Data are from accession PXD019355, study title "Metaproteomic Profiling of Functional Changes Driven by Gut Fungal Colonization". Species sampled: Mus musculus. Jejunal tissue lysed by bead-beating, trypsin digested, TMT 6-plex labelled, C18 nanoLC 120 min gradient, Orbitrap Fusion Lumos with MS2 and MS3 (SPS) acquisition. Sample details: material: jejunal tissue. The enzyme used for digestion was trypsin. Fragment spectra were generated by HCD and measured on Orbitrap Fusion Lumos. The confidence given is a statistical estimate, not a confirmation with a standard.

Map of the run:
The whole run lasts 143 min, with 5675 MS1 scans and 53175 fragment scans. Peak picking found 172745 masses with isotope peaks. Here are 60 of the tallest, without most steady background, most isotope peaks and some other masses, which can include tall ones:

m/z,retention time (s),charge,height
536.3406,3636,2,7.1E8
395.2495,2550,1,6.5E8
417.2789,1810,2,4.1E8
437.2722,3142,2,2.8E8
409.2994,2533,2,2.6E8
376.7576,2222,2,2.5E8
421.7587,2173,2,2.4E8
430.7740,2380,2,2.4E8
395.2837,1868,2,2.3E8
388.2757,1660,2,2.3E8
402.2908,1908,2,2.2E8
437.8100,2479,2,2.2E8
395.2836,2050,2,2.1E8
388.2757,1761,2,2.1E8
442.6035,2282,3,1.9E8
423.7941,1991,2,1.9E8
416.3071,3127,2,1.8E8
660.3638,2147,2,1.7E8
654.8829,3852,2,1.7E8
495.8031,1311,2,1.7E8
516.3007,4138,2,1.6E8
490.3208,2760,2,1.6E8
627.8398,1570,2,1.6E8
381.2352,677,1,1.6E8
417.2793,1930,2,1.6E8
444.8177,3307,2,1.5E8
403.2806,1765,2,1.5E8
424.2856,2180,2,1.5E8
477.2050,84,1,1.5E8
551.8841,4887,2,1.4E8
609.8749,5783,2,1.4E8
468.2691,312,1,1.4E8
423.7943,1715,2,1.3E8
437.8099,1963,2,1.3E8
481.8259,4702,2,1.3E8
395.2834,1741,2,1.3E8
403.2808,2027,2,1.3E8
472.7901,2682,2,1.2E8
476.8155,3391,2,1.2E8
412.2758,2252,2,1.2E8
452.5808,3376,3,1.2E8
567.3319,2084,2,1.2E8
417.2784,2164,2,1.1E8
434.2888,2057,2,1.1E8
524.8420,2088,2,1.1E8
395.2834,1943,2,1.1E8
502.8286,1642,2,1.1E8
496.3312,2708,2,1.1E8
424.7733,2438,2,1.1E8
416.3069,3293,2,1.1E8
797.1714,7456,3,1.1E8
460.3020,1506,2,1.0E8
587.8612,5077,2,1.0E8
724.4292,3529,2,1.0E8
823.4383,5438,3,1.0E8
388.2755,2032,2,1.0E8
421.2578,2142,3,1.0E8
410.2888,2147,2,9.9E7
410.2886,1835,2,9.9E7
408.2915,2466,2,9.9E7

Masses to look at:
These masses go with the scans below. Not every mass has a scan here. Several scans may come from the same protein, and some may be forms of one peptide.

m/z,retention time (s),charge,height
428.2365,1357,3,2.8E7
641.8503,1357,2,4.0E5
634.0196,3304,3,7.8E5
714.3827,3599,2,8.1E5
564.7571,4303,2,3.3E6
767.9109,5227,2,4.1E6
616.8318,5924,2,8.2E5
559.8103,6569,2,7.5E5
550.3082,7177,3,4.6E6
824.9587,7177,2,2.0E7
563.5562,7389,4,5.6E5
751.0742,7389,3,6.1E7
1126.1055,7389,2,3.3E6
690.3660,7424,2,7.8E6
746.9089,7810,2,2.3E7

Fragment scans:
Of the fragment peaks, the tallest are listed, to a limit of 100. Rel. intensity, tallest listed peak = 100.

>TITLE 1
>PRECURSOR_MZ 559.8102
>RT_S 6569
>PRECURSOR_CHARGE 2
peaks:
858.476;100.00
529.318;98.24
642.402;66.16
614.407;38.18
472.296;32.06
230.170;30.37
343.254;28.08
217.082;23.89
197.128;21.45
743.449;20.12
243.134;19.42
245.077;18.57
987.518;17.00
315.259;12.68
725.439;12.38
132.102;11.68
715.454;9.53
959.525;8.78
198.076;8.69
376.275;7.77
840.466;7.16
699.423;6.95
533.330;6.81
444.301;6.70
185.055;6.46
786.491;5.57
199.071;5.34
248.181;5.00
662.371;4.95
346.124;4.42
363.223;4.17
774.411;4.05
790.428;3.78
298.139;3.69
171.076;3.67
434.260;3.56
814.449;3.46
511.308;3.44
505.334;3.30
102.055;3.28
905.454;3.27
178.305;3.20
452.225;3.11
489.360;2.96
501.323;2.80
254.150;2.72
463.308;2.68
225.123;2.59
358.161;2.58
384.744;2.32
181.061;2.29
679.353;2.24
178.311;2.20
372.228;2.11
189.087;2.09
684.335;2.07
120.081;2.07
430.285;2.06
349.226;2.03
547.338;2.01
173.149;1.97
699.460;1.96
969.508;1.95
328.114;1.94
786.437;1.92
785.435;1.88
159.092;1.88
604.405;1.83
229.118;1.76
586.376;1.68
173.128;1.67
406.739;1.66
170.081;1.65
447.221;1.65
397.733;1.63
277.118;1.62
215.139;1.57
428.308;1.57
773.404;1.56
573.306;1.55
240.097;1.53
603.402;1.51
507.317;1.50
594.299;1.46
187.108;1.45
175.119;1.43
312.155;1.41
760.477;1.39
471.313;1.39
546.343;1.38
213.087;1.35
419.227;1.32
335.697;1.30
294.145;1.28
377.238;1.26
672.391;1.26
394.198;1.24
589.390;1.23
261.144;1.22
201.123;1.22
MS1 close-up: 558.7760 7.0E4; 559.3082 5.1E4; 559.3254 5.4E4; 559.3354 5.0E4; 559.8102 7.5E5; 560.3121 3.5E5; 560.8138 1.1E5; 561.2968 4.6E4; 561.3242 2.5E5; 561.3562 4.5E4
Possible identities:
#1 [TMT6plex]-LEGLTDEI (confidence 99%)
From: Keratin, type II cytoskeletal 8 (Krt8, P11679) (or a close relative)
Interpreted peaks:
132.10  y1
261.14  y2
343.25  b1
472.30  b2
529.32  b3
642.40  b4
743.45  b5
858.48  b6
987.52  b7
243.13  y2-18
358.16  y3-18
511.31  b3-18
725.44  b5-18
840.47  b6-18
969.51  b7-18
315.26  a1
444.30  a2
501.32  a3
614.41  a4
715.45  a5
959.53  a7
189.09  internal-TD-28
197.13  internal-LT-18
199.07  internal-TD-18
215.14  internal-LT
217.08  internal-TD
245.08  internal-DE
328.11  internal-TDE-18
346.12  internal-TDE
102.06  E immonium
230.17  cleaved tag

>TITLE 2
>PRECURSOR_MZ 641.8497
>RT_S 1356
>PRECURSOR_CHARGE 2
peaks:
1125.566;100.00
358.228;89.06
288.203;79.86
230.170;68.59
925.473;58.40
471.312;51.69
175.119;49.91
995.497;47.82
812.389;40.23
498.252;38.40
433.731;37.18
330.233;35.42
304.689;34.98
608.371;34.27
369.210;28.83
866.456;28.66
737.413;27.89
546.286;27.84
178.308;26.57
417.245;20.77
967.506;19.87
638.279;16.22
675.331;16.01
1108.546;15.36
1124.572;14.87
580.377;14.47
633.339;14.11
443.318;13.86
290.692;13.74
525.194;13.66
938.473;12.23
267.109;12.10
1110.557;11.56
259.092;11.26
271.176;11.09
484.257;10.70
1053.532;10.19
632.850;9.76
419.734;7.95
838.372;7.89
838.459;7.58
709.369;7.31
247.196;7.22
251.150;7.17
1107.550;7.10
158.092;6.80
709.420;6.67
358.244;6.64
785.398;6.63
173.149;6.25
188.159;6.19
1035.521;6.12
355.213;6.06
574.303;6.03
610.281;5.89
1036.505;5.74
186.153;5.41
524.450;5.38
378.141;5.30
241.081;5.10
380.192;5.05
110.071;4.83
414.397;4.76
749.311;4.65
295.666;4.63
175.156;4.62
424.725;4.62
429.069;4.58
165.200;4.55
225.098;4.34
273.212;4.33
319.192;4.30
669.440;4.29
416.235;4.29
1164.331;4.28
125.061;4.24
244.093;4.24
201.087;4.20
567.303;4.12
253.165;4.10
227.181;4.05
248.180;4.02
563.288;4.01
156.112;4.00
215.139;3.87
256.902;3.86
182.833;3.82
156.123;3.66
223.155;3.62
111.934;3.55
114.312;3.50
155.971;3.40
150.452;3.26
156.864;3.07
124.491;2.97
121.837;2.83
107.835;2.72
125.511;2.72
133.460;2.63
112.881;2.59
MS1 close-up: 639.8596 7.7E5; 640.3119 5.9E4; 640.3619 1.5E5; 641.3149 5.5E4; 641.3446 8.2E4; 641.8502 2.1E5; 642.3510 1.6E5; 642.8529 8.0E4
Possible identities:
#1 [TMT6plex]-QIHEEEIR (confidence 99%)
From: Keratin, type II cytoskeletal 8 (Krt8, P11679) (or a close relative)
Interpreted peaks:
175.12  y1
288.20  y2
417.25  y3
546.29  y4
675.33  y5
812.39  y6
925.47  y7
358.23  b1
471.31  b2
608.37  b3
737.41  b4
369.21  b4^2+
866.46  b5
433.73  b5^2+
995.50  b6
498.25  b6^2+
158.09  y1-17
271.18  y2-17
424.73  b5-18^2+
330.23  a1
443.32  a2
580.38  a3
709.42  a4
838.46  a5
967.51  a6
632.85  parent-18^2+
633.34  parent-17^2+
223.16  internal-IH-28
241.08  internal-EE-18
251.15  internal-IH
259.09  internal-EE
267.11  internal-HE
380.19  internal-IHE
525.19  internal-HEEE
110.07  H immonium
230.17  cleaved tag

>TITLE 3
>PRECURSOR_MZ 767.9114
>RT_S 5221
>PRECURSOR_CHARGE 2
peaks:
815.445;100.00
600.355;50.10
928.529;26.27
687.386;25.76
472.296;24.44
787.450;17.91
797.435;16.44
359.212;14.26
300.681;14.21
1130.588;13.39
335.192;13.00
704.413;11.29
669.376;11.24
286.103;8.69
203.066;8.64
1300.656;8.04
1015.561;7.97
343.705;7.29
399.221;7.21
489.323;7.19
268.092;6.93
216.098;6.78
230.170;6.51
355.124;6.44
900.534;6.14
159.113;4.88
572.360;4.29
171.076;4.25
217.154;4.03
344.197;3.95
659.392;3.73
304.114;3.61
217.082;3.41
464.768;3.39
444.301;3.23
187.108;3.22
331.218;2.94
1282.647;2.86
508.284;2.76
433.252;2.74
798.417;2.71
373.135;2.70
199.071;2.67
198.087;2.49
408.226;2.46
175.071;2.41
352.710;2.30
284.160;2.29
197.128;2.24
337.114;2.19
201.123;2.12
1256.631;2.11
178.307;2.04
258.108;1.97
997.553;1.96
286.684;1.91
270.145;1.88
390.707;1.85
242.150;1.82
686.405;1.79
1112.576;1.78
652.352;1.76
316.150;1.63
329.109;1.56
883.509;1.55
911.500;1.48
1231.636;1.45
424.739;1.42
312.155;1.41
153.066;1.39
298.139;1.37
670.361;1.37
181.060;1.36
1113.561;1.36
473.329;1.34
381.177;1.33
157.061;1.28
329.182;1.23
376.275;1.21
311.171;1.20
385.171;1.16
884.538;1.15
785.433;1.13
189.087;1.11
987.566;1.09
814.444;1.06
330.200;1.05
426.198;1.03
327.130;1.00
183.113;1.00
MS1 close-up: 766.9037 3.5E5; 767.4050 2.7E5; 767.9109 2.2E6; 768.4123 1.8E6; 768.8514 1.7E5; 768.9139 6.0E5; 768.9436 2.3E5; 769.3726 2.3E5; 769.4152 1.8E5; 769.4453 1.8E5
Possible identities:
#1 [TMT6plex]-ELQSQISDTSVV (confidence 99%)
From: Keratin, type II cytoskeletal 8 (Krt8, P11679) (or a close relative)
Interpreted peaks:
217.15  y2
359.21  b1
472.30  b2
600.36  b3
687.39  b4
815.45  b5
928.53  b6
1015.56  b7
1130.59  b8
1231.64  b9
669.38  b4-18
670.36  b4-17
797.44  b5-18
798.42  b5-17
911.50  b6-17
997.55  b7-18
1112.58  b8-18
1113.56  b8-17
1300.66  b10-18
331.22  a1
444.30  a2
572.36  a3
659.39  a4
787.45  a5
900.53  a6
987.57  a7
159.11  internal-SV-28
171.08  internal-TS-18
175.07  internal-SD-28
183.11  internal-IS-18
187.11  internal-SV
189.09  internal-TS
198.09  internal-QS-18
199.07  internal-DT-18
201.12  internal-IS
203.07  internal-SD
216.10  internal-QS
217.08  internal-DT
242.15  internal-LQ
286.10  internal-SDT-18
298.14  internal-ISD-18
304.11  internal-SDT
311.17  internal-LQS-18
316.15  internal-ISD
329.18  internal-LQS
230.17  cleaved tag

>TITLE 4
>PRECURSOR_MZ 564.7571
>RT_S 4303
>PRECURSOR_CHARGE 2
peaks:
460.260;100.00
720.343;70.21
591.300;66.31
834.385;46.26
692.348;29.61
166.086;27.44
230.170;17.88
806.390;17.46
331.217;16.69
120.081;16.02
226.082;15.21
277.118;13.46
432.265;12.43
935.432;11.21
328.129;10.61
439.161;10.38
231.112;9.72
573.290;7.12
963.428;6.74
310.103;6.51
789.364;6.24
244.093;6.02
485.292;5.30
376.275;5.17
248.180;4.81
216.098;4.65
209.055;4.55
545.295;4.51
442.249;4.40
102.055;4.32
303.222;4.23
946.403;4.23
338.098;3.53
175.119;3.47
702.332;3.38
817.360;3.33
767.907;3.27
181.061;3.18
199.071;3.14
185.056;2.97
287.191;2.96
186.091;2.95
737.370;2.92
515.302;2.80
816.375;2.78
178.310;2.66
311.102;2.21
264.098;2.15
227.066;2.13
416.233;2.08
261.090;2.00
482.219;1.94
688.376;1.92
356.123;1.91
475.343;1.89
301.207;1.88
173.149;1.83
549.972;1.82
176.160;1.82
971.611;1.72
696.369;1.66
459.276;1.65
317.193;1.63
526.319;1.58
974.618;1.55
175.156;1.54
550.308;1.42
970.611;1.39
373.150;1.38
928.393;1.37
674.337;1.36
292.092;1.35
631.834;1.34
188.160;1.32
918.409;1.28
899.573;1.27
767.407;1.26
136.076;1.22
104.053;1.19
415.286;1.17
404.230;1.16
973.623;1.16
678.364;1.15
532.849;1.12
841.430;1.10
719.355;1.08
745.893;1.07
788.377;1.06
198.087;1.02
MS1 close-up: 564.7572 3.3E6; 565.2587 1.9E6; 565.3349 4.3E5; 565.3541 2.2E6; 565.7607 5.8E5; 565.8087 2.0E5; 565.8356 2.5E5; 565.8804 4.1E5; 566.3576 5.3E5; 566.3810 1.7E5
Possible identities:
#1 [TMT6plex]-TEMENEF (confidence 98%)
From: Keratin, type II cytoskeletal 8 (Krt8, P11679) (or a close relative)
Interpreted peaks:
166.09  y1
331.22  b1
460.26  b2
591.30  b3
720.34  b4
834.39  b5
963.43  b6
277.12  y2-18
442.25  b2-18
573.29  b3-18
702.33  b4-18
816.38  b5-18
817.36  b5-17
946.40  b6-17
303.22  a1
432.27  a2
692.35  a4
806.39  a5
935.43  a6
216.10  internal-EN-28
226.08  internal-EN-18
244.09  internal-EN
261.09  internal-EM
102.06  E immonium
104.05  M immonium
120.08  F immonium
230.17  cleaved tag

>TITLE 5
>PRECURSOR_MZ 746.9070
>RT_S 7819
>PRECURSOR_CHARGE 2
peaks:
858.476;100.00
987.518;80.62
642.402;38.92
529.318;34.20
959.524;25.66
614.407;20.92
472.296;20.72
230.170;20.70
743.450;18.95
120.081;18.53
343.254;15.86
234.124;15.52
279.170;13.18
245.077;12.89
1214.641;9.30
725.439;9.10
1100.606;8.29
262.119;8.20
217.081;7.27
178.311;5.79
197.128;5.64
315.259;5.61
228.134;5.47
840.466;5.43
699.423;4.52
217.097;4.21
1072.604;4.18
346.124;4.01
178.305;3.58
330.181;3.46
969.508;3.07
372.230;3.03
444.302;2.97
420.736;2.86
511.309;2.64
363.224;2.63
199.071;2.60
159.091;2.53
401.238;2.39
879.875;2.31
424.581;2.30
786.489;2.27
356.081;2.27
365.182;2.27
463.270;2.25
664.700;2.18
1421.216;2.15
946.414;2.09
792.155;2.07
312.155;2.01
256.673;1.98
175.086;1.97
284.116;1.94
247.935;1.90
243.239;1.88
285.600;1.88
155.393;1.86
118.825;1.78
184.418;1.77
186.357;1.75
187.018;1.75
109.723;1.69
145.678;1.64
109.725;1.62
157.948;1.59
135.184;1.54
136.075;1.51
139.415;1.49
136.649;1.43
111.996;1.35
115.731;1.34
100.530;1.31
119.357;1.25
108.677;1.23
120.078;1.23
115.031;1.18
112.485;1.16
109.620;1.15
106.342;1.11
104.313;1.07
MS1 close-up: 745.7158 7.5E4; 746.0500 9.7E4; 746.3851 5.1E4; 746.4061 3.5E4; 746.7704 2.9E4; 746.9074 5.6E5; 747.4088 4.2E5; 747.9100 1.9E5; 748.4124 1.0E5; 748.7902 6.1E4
Against scan 1, this peptide measures about 374.19 Da heavier. Recurring here: scan 1's b1, b2, b3, b4, b5, b6 and b7.
Possible identities:
#1 [TMT6plex]-LEGLTDEINFL (confidence 99%)
From: Keratin, type II cytoskeletal 8 (Krt8, P11679) (or a close relative)
Interpreted peaks:
279.17  y2
343.25  b1
472.30  b2
529.32  b3
642.40  b4
743.45  b5
858.48  b6
987.52  b7
1100.61  b8
1214.64  b9
511.31  b3-18
725.44  b5-18
840.47  b6-18
969.51  b7-18
315.26  a1
444.30  a2
614.41  a4
959.52  a7
1072.60  a8
199.07  internal-TD-18
217.08  internal-TD
228.13  internal-IN
234.12  internal-NF-28
245.08  internal-DE
262.12  internal-NF
346.12  internal-TDE
120.08  F immonium
230.17  cleaved tag

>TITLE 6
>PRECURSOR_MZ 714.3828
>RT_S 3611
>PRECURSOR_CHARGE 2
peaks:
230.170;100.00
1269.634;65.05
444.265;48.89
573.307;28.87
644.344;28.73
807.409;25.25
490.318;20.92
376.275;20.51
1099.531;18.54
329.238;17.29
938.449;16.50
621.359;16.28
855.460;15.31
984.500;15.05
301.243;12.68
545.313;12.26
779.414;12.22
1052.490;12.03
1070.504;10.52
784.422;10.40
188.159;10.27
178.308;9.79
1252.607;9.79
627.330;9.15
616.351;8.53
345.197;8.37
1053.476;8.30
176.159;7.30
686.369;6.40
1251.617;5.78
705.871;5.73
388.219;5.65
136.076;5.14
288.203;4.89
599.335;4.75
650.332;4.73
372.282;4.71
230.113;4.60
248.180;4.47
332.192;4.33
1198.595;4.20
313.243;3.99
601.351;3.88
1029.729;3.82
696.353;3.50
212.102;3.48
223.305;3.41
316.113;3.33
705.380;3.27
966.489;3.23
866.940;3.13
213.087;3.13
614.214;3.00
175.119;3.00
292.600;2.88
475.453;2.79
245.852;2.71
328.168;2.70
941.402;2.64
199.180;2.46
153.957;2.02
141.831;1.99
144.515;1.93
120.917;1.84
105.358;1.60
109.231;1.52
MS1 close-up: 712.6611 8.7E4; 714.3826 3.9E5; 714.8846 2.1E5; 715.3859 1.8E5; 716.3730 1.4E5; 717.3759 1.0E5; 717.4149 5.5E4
Possible identities:
#1 [TMT6plex]-VDEAYMNK[TMT6plex] (confidence 99%)
From: Keratin, type II cytoskeletal 8 (Krt8, P11679) (or a close relative)
Interpreted peaks:
376.28  y1
490.32  y2
621.36  y3
784.42  y4
855.46  y5
984.50  y6
1099.53  y7
329.24  b1
444.27  b2
573.31  b3
644.34  b4
807.41  b5
938.45  b6
1052.49  b7
966.49  y6-18
301.24  a1
545.31  a3
616.35  a4
779.41  a5
705.38  parent-18^2+
705.87  parent-17^2+
316.11  internal-DEA
136.08  Y immonium
230.17  cleaved tag

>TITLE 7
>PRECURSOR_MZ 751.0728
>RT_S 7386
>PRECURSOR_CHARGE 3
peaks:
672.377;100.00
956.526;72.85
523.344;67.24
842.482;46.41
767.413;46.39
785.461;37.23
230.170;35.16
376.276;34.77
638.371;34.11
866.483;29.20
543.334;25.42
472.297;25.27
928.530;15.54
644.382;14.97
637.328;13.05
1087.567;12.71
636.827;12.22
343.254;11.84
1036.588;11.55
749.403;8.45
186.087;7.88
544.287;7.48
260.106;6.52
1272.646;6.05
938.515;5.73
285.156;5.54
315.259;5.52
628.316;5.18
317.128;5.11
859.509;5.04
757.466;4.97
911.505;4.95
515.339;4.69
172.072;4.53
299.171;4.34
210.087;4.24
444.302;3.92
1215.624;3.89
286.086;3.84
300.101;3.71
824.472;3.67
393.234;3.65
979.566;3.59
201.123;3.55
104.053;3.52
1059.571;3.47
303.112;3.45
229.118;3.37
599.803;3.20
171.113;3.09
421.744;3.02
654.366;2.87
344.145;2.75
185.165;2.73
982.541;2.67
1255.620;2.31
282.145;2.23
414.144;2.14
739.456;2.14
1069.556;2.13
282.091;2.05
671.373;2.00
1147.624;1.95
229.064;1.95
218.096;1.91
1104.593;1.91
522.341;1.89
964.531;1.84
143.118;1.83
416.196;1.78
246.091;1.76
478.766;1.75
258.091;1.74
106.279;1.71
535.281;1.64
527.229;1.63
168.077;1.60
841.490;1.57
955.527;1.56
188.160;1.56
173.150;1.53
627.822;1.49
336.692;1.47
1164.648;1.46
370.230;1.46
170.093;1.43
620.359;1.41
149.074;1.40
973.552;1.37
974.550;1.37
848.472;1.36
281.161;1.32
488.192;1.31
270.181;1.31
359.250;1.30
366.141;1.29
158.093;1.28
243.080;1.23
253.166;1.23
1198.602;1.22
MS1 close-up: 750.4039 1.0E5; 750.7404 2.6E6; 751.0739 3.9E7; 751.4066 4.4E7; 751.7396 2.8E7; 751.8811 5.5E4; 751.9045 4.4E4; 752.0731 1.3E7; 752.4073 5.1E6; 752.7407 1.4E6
Possible identities:
#1 [TMT6plex]-LEAELGNMQGLVEDFK[TMT6plex] (confidence 99%)
From: Keratin, type II cytoskeletal 8 (Krt8, P11679) (or a close relative)
Interpreted peaks:
376.28  y1
523.34  y2
638.37  y3
767.41  y4
866.48  y5
979.57  y6
1036.59  y7
1164.65  y8
343.25  b1
472.30  b2
543.33  b3
672.38  b4
785.46  b5
842.48  b6
956.53  b7
1087.57  b8
1215.62  b9
1272.65  b10
359.25  y1-17
620.36  y3-18
749.40  y4-18
848.47  y5-18
1147.62  y8-17
654.37  b4-18
824.47  b6-18
938.52  b7-18
1069.56  b8-18
1198.60  b9-17
1255.62  b10-17
315.26  a1
444.30  a2
515.34  a3
644.38  a4
757.47  a5
928.53  a7
1059.57  a8
143.12  internal-LG-28
158.09  internal-QG-28
171.11  internal-LG
172.07  internal-GN
186.09  internal-QG
201.12  internal-VE-28
218.10  internal-NM-28
229.12  internal-VE
246.09  internal-NM
260.11  internal-MQ
270.18  internal-GLV
285.16  internal-LGN
299.17  internal-QGL
303.11  internal-GNM
317.13  internal-MQG
344.15  internal-VED
416.20  internal-LGNM
104.05  M immonium
230.17  cleaved tag

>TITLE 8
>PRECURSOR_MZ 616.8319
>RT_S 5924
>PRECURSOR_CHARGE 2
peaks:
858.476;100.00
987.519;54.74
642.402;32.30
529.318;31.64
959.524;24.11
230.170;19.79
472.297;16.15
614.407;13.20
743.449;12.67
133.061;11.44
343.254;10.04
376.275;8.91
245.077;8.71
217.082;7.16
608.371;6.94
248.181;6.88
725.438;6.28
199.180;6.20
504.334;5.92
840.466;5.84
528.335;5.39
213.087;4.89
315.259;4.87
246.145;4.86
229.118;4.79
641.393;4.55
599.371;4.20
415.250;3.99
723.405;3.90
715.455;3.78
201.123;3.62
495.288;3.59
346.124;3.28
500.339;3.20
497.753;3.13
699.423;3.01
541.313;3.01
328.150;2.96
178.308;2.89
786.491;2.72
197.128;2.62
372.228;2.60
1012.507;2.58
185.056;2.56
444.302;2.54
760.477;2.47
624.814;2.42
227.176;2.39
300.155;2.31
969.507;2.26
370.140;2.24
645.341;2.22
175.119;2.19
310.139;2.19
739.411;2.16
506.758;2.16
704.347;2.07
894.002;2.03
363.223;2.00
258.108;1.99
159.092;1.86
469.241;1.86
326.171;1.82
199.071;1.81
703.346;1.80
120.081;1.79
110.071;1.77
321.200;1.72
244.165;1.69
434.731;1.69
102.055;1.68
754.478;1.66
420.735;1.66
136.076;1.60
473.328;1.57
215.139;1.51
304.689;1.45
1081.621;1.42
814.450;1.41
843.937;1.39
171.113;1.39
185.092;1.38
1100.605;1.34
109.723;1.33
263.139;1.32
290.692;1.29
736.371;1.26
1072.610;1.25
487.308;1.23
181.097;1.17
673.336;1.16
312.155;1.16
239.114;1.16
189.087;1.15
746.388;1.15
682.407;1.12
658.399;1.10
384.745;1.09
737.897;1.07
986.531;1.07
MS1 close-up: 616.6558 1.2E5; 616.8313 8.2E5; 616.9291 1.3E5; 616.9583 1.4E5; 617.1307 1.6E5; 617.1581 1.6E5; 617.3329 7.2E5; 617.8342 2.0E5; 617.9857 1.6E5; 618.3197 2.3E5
Against scan 1, the neutral mass is about 114.04 Da heavier. Recurring here: that scan's b1, b2, b3, b4, b5, b6 and b7. Moved by the same mass: that scan's y1 to 246.15 (y2 here).
Possible identities:
#1 [TMT6plex]-LEGLTDEIN (confidence 99%)
From: Keratin, type II cytoskeletal 8 (Krt8, P11679) (or a close relative)
Interpreted peaks:
133.06  y1
246.15  y2
704.35  y6
343.25  b1
472.30  b2
529.32  b3
642.40  b4
743.45  b5
858.48  b6
987.52  b7
1100.61  b8
229.12  y2-17
725.44  b5-18
840.47  b6-18
969.51  b7-18
315.26  a1
444.30  a2
614.41  a4
715.46  a5
959.52  a7
1072.61  a8
171.11  internal-GL
189.09  internal-TD-28
197.13  internal-LT-18
199.07  internal-TD-18
215.14  internal-LT
217.08  internal-TD
245.08  internal-DE
300.16  internal-EGL
346.12  internal-TDE
102.06  E immonium
230.17  cleaved tag

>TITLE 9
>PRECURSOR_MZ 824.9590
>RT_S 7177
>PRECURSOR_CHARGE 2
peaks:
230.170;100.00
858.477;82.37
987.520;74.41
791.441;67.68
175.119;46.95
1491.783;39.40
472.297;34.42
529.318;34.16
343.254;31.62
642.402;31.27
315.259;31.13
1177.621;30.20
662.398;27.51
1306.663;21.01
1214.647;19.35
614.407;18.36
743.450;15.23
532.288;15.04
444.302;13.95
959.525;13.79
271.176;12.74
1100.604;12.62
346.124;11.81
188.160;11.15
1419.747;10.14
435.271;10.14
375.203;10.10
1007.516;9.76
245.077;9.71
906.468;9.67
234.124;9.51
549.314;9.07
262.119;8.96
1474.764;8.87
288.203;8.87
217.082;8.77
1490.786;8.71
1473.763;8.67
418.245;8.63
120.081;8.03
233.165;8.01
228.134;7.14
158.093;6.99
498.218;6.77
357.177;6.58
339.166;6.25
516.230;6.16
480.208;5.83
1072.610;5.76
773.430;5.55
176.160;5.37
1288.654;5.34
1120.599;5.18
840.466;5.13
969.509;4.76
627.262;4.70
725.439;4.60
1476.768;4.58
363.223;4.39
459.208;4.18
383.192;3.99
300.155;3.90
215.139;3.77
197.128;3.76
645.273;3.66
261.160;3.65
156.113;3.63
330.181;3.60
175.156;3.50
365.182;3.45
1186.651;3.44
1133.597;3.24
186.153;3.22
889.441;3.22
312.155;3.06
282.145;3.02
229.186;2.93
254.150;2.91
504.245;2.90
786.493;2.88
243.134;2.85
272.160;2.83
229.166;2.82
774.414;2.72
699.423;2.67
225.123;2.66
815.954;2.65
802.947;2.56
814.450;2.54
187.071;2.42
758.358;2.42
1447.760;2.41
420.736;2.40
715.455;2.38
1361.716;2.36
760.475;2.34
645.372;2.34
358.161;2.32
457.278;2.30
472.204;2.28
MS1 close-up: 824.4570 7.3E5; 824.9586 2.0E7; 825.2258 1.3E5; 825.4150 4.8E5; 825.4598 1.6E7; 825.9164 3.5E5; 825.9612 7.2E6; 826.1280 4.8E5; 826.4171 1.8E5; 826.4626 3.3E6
Against scan 5, this peptide measures about 156.10 Da heavier. The peaks in common include scan 5's b2, b3, b4, b5, b6, b7, b8 and b9. Shifted by that mass: that scan's y2 to 435.27 (y3 here).
Possible identities:
#1 [TMT6plex]-LEGLTDEINFLR (confidence 99%)
From: Keratin, type II cytoskeletal 8 (Krt8, P11679) (or a close relative)
Interpreted peaks:
175.12  y1
288.20  y2
435.27  y3
549.31  y4
662.40  y5
791.44  y6
906.47  y7
1007.52  y8
1120.60  y9
1177.62  y10
1306.66  y11
343.25  b1
472.30  b2
529.32  b3
642.40  b4
743.45  b5
858.48  b6
987.52  b7
1100.60  b8
1214.65  b9
1361.72  b10
158.09  y1-17
271.18  y2-17
418.25  y3-17
532.29  y4-17
645.37  y5-17
773.43  y6-18
774.41  y6-17
889.44  y7-17
1288.65  y11-18
725.44  b5-18
840.47  b6-18
969.51  b7-18
315.26  a1
444.30  a2
614.41  a4
715.46  a5
959.53  a7
1072.61  a8
1186.65  a9
815.95  parent-18^2+
187.07  internal-EG
197.13  internal-LT-18
215.14  internal-LT
217.08  internal-TD
225.12  internal-EI-18
228.13  internal-IN
233.17  internal-FL-28
234.12  internal-NF-28
243.13  internal-EI
245.08  internal-DE
254.15  internal-GLT-18
261.16  internal-FL
262.12  internal-NF
272.16  internal-GLT
282.15  internal-EGL-18
300.16  internal-EGL
339.17  internal-EIN-18
346.12  internal-TDE
357.18  internal-EIN
358.16  internal-DEI
375.20  internal-INF
459.21  internal-LTDE
472.20  internal-DEIN
504.25  internal-EINF
120.08  F immonium
230.17  cleaved tag

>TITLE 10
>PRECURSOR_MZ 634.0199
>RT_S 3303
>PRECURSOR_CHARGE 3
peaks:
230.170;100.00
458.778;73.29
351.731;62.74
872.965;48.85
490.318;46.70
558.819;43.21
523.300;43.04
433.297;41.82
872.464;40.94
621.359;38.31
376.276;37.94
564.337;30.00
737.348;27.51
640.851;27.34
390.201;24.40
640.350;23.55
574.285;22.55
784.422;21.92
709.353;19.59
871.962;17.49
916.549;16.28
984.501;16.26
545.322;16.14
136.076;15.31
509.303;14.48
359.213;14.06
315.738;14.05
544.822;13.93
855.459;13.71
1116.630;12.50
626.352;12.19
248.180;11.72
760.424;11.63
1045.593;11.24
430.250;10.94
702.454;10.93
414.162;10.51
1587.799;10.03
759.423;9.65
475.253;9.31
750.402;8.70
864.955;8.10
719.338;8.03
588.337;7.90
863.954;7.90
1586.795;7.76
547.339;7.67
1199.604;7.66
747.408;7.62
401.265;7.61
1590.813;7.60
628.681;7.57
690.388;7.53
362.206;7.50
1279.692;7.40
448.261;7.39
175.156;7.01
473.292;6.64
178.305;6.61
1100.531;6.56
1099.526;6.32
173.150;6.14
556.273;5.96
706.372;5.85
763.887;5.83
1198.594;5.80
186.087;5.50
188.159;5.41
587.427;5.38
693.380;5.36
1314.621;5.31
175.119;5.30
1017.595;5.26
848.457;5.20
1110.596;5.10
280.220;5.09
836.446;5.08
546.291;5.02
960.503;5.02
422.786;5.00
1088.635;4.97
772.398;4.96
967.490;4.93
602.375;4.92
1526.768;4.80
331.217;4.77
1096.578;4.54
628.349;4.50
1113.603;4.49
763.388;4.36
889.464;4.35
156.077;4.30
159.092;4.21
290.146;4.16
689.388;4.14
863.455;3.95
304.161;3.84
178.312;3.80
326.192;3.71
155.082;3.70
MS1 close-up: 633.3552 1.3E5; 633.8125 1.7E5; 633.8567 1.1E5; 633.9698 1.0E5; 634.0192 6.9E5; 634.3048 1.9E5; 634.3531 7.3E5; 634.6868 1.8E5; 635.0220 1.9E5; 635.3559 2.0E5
Relative to scan 6, the neutral mass is about 472.29 Da heavier. Shared peaks include that scan's y1, y2, y3, y4, y5, y6 and y7. Shifted by that mass: that scan's b2 to 916.55 (b4 here), b3 to 1045.59 (b5 here), b4 to 1116.63 (b6 here), b5 to 1279.69 (b7 here).
Possible identities:
#1 [TMT6plex]-K[TMT6plex]DVDEAYMNK[TMT6plex] (confidence 99%)
From: Keratin, type II cytoskeletal 8 (Krt8, P11679) (or a close relative)
Interpreted peaks:
376.28  y1
490.32  y2
621.36  y3
784.42  y4
855.46  y5
984.50  y6
1099.53  y7
1198.59  y8
587.43  b1
702.45  b2
351.73  b2^2+
401.27  b3^2+
916.55  b4
458.78  b4^2+
1045.59  b5
523.30  b5^2+
1116.63  b6
558.82  b6^2+
1279.69  b7
640.35  b7^2+
473.29  y2-17
1017.60  a5
1088.64  a6
628.35  parent-17^3+
136.08  Y immonium
230.17  cleaved tag
628.68  parent-17^3+ iso1
640.85  b7^2+ iso1
1100.53  y7 iso1
1199.60  y8 iso1
Probable second peptide in the scan: [TMT6plex]-C[Carbamidomethyl]PSYPGSGDGEMGK[TMT6plex] [z=3] - y2 433.30, y3 564.34, b3 574.29, y4 693.38, b4 737.35, y5 750.40

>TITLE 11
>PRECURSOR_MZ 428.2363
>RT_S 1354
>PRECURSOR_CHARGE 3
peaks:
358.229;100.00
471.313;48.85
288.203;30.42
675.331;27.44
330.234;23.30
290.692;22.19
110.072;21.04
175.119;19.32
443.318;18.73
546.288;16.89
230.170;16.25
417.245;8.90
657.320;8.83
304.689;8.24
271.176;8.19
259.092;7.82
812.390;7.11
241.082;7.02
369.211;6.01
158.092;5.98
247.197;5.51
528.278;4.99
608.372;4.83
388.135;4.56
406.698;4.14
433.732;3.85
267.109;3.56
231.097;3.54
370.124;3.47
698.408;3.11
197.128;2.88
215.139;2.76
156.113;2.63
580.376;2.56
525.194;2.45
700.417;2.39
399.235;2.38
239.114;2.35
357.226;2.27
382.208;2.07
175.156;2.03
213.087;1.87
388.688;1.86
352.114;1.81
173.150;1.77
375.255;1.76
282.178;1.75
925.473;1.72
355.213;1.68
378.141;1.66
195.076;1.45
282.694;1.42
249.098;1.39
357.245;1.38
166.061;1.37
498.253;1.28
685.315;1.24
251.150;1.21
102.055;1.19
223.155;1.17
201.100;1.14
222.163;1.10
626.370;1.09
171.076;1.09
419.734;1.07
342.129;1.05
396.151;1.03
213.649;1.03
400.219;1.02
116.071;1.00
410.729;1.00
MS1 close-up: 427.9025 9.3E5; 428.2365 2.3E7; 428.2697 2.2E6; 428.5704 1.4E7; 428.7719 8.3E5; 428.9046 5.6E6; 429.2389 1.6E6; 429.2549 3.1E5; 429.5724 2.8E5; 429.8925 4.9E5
Same neutral mass as scan 2, in a different charge state and at about the same time. Shared peaks include scan 2's b6^2+, y1, y2, y3, y4, y5, y6 and y7.
Possible identities:
#1 [TMT6plex]-QIHEEEIR (confidence 99%)
From: Keratin, type II cytoskeletal 8 (Krt8, P11679) (or a close relative)
Interpreted peaks:
175.12  y1
288.20  y2
417.25  y3
546.29  y4
675.33  y5
812.39  y6
406.70  y6^2+
925.47  y7
358.23  b1
471.31  b2
608.37  b3
304.69  b3^2+
369.21  b4^2+
433.73  b5^2+
498.25  b6^2+
158.09  y1-17
271.18  y2-17
399.24  y3-18
400.22  y3-17
528.28  y4-18
657.32  y5-18
330.23  a1
443.32  a2
580.38  a3
223.16  internal-IH-28
231.10  internal-EE-28
239.11  internal-HE-28
241.08  internal-EE-18
249.10  internal-HE-18
251.15  internal-IH
259.09  internal-EE
267.11  internal-HE
370.12  internal-EEE-18
378.14  internal-HEE-18
388.14  internal-EEE
396.15  internal-HEE
525.19  internal-HEEE
102.06  E immonium
110.07  H immonium
230.17  cleaved tag

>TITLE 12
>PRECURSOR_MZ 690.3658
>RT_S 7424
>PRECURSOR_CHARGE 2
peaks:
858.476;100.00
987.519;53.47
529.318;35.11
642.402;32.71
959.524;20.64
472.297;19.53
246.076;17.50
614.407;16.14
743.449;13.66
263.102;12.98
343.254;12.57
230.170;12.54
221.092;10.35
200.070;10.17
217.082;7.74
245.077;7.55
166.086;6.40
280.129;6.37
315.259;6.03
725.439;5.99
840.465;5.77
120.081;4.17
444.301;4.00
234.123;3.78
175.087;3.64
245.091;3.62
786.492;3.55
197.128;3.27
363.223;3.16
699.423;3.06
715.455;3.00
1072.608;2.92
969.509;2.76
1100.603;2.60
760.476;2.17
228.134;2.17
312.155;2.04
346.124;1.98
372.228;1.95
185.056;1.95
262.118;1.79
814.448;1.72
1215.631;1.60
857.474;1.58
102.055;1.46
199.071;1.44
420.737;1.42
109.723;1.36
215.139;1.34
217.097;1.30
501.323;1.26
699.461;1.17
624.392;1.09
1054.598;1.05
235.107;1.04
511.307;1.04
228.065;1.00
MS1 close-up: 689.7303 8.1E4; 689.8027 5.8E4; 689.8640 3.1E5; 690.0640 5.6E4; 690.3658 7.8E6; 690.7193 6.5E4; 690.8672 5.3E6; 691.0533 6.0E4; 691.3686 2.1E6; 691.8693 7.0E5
Relative to scan 5, this peptide measures about 113.08 Da lighter. Shared peaks include scan 5's b1, b2, b3, b4, b5, b6, b7 and b8. Moved by the same mass: that scan's y2 to 166.09 (y1 here).
Possible identities:
#1 [TMT6plex]-LEGLTDEINF (confidence 99%)
From: Keratin, type II cytoskeletal 8 (Krt8, P11679) (or a close relative)
Interpreted peaks:
166.09  y1
280.13  y2
343.25  b1
472.30  b2
529.32  b3
642.40  b4
743.45  b5
858.48  b6
987.52  b7
1100.60  b8
262.12  y2-18
263.10  y2-17
511.31  b3-18
624.39  b4-18
725.44  b5-18
840.47  b6-18
969.51  b7-18
315.26  a1
444.30  a2
501.32  a3
614.41  a4
715.46  a5
959.52  a7
1072.61  a8
197.13  internal-LT-18
199.07  internal-TD-18
215.14  internal-LT
217.08  internal-TD
228.13  internal-IN
245.08  internal-DE
346.12  internal-TDE
102.06  E immonium
120.08  F immonium
230.17  cleaved tag

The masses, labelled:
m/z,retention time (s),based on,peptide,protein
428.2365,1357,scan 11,[TMT6plex]-QIHEEEIR,Krt8 (or a close relative)
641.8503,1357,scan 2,[TMT6plex]-QIHEEEIR,Krt8 (or a close relative)
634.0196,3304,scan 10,[TMT6plex]-K[TMT6plex]DVDEAYMNK[TMT6plex],Krt8 (or a close relative)
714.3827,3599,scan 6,[TMT6plex]-VDEAYMNK[TMT6plex],Krt8 (or a close relative)
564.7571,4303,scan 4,[TMT6plex]-TEMENEF,Krt8 (or a close relative)
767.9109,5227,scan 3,[TMT6plex]-ELQSQISDTSVV,Krt8 (or a close relative)
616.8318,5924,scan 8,[TMT6plex]-LEGLTDEIN,Krt8 (or a close relative)
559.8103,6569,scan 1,[TMT6plex]-LEGLTDEI,Krt8 (or a close relative)
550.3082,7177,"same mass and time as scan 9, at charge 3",[TMT6plex]-LEGLTDEINFLR,Krt8 (or a close relative)
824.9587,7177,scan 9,[TMT6plex]-LEGLTDEINFLR,Krt8 (or a close relative)
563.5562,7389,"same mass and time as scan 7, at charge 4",[TMT6plex]-LEAELGNMQGLVEDFK[TMT6plex],Krt8 (or a close relative)
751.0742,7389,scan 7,[TMT6plex]-LEAELGNMQGLVEDFK[TMT6plex],Krt8 (or a close relative)
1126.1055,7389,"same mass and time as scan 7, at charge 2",[TMT6plex]-LEAELGNMQGLVEDFK[TMT6plex],Krt8 (or a close relative)
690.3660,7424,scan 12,[TMT6plex]-LEGLTDEINF,Krt8 (or a close relative)
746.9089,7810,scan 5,[TMT6plex]-LEGLTDEINFL,Krt8 (or a close relative)

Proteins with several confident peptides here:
- Scans 1, 2, 3, 4, 5, 6, 7, 8, 9, 10, 11 and 12: 11 peptides of Keratin, type II cytoskeletal 8 (Krt8, P11679). These scans cover residues 167-182, 193-199, 204-213 and 220-251 of its 490 residues. 1 of the peptides could also come from a close relative.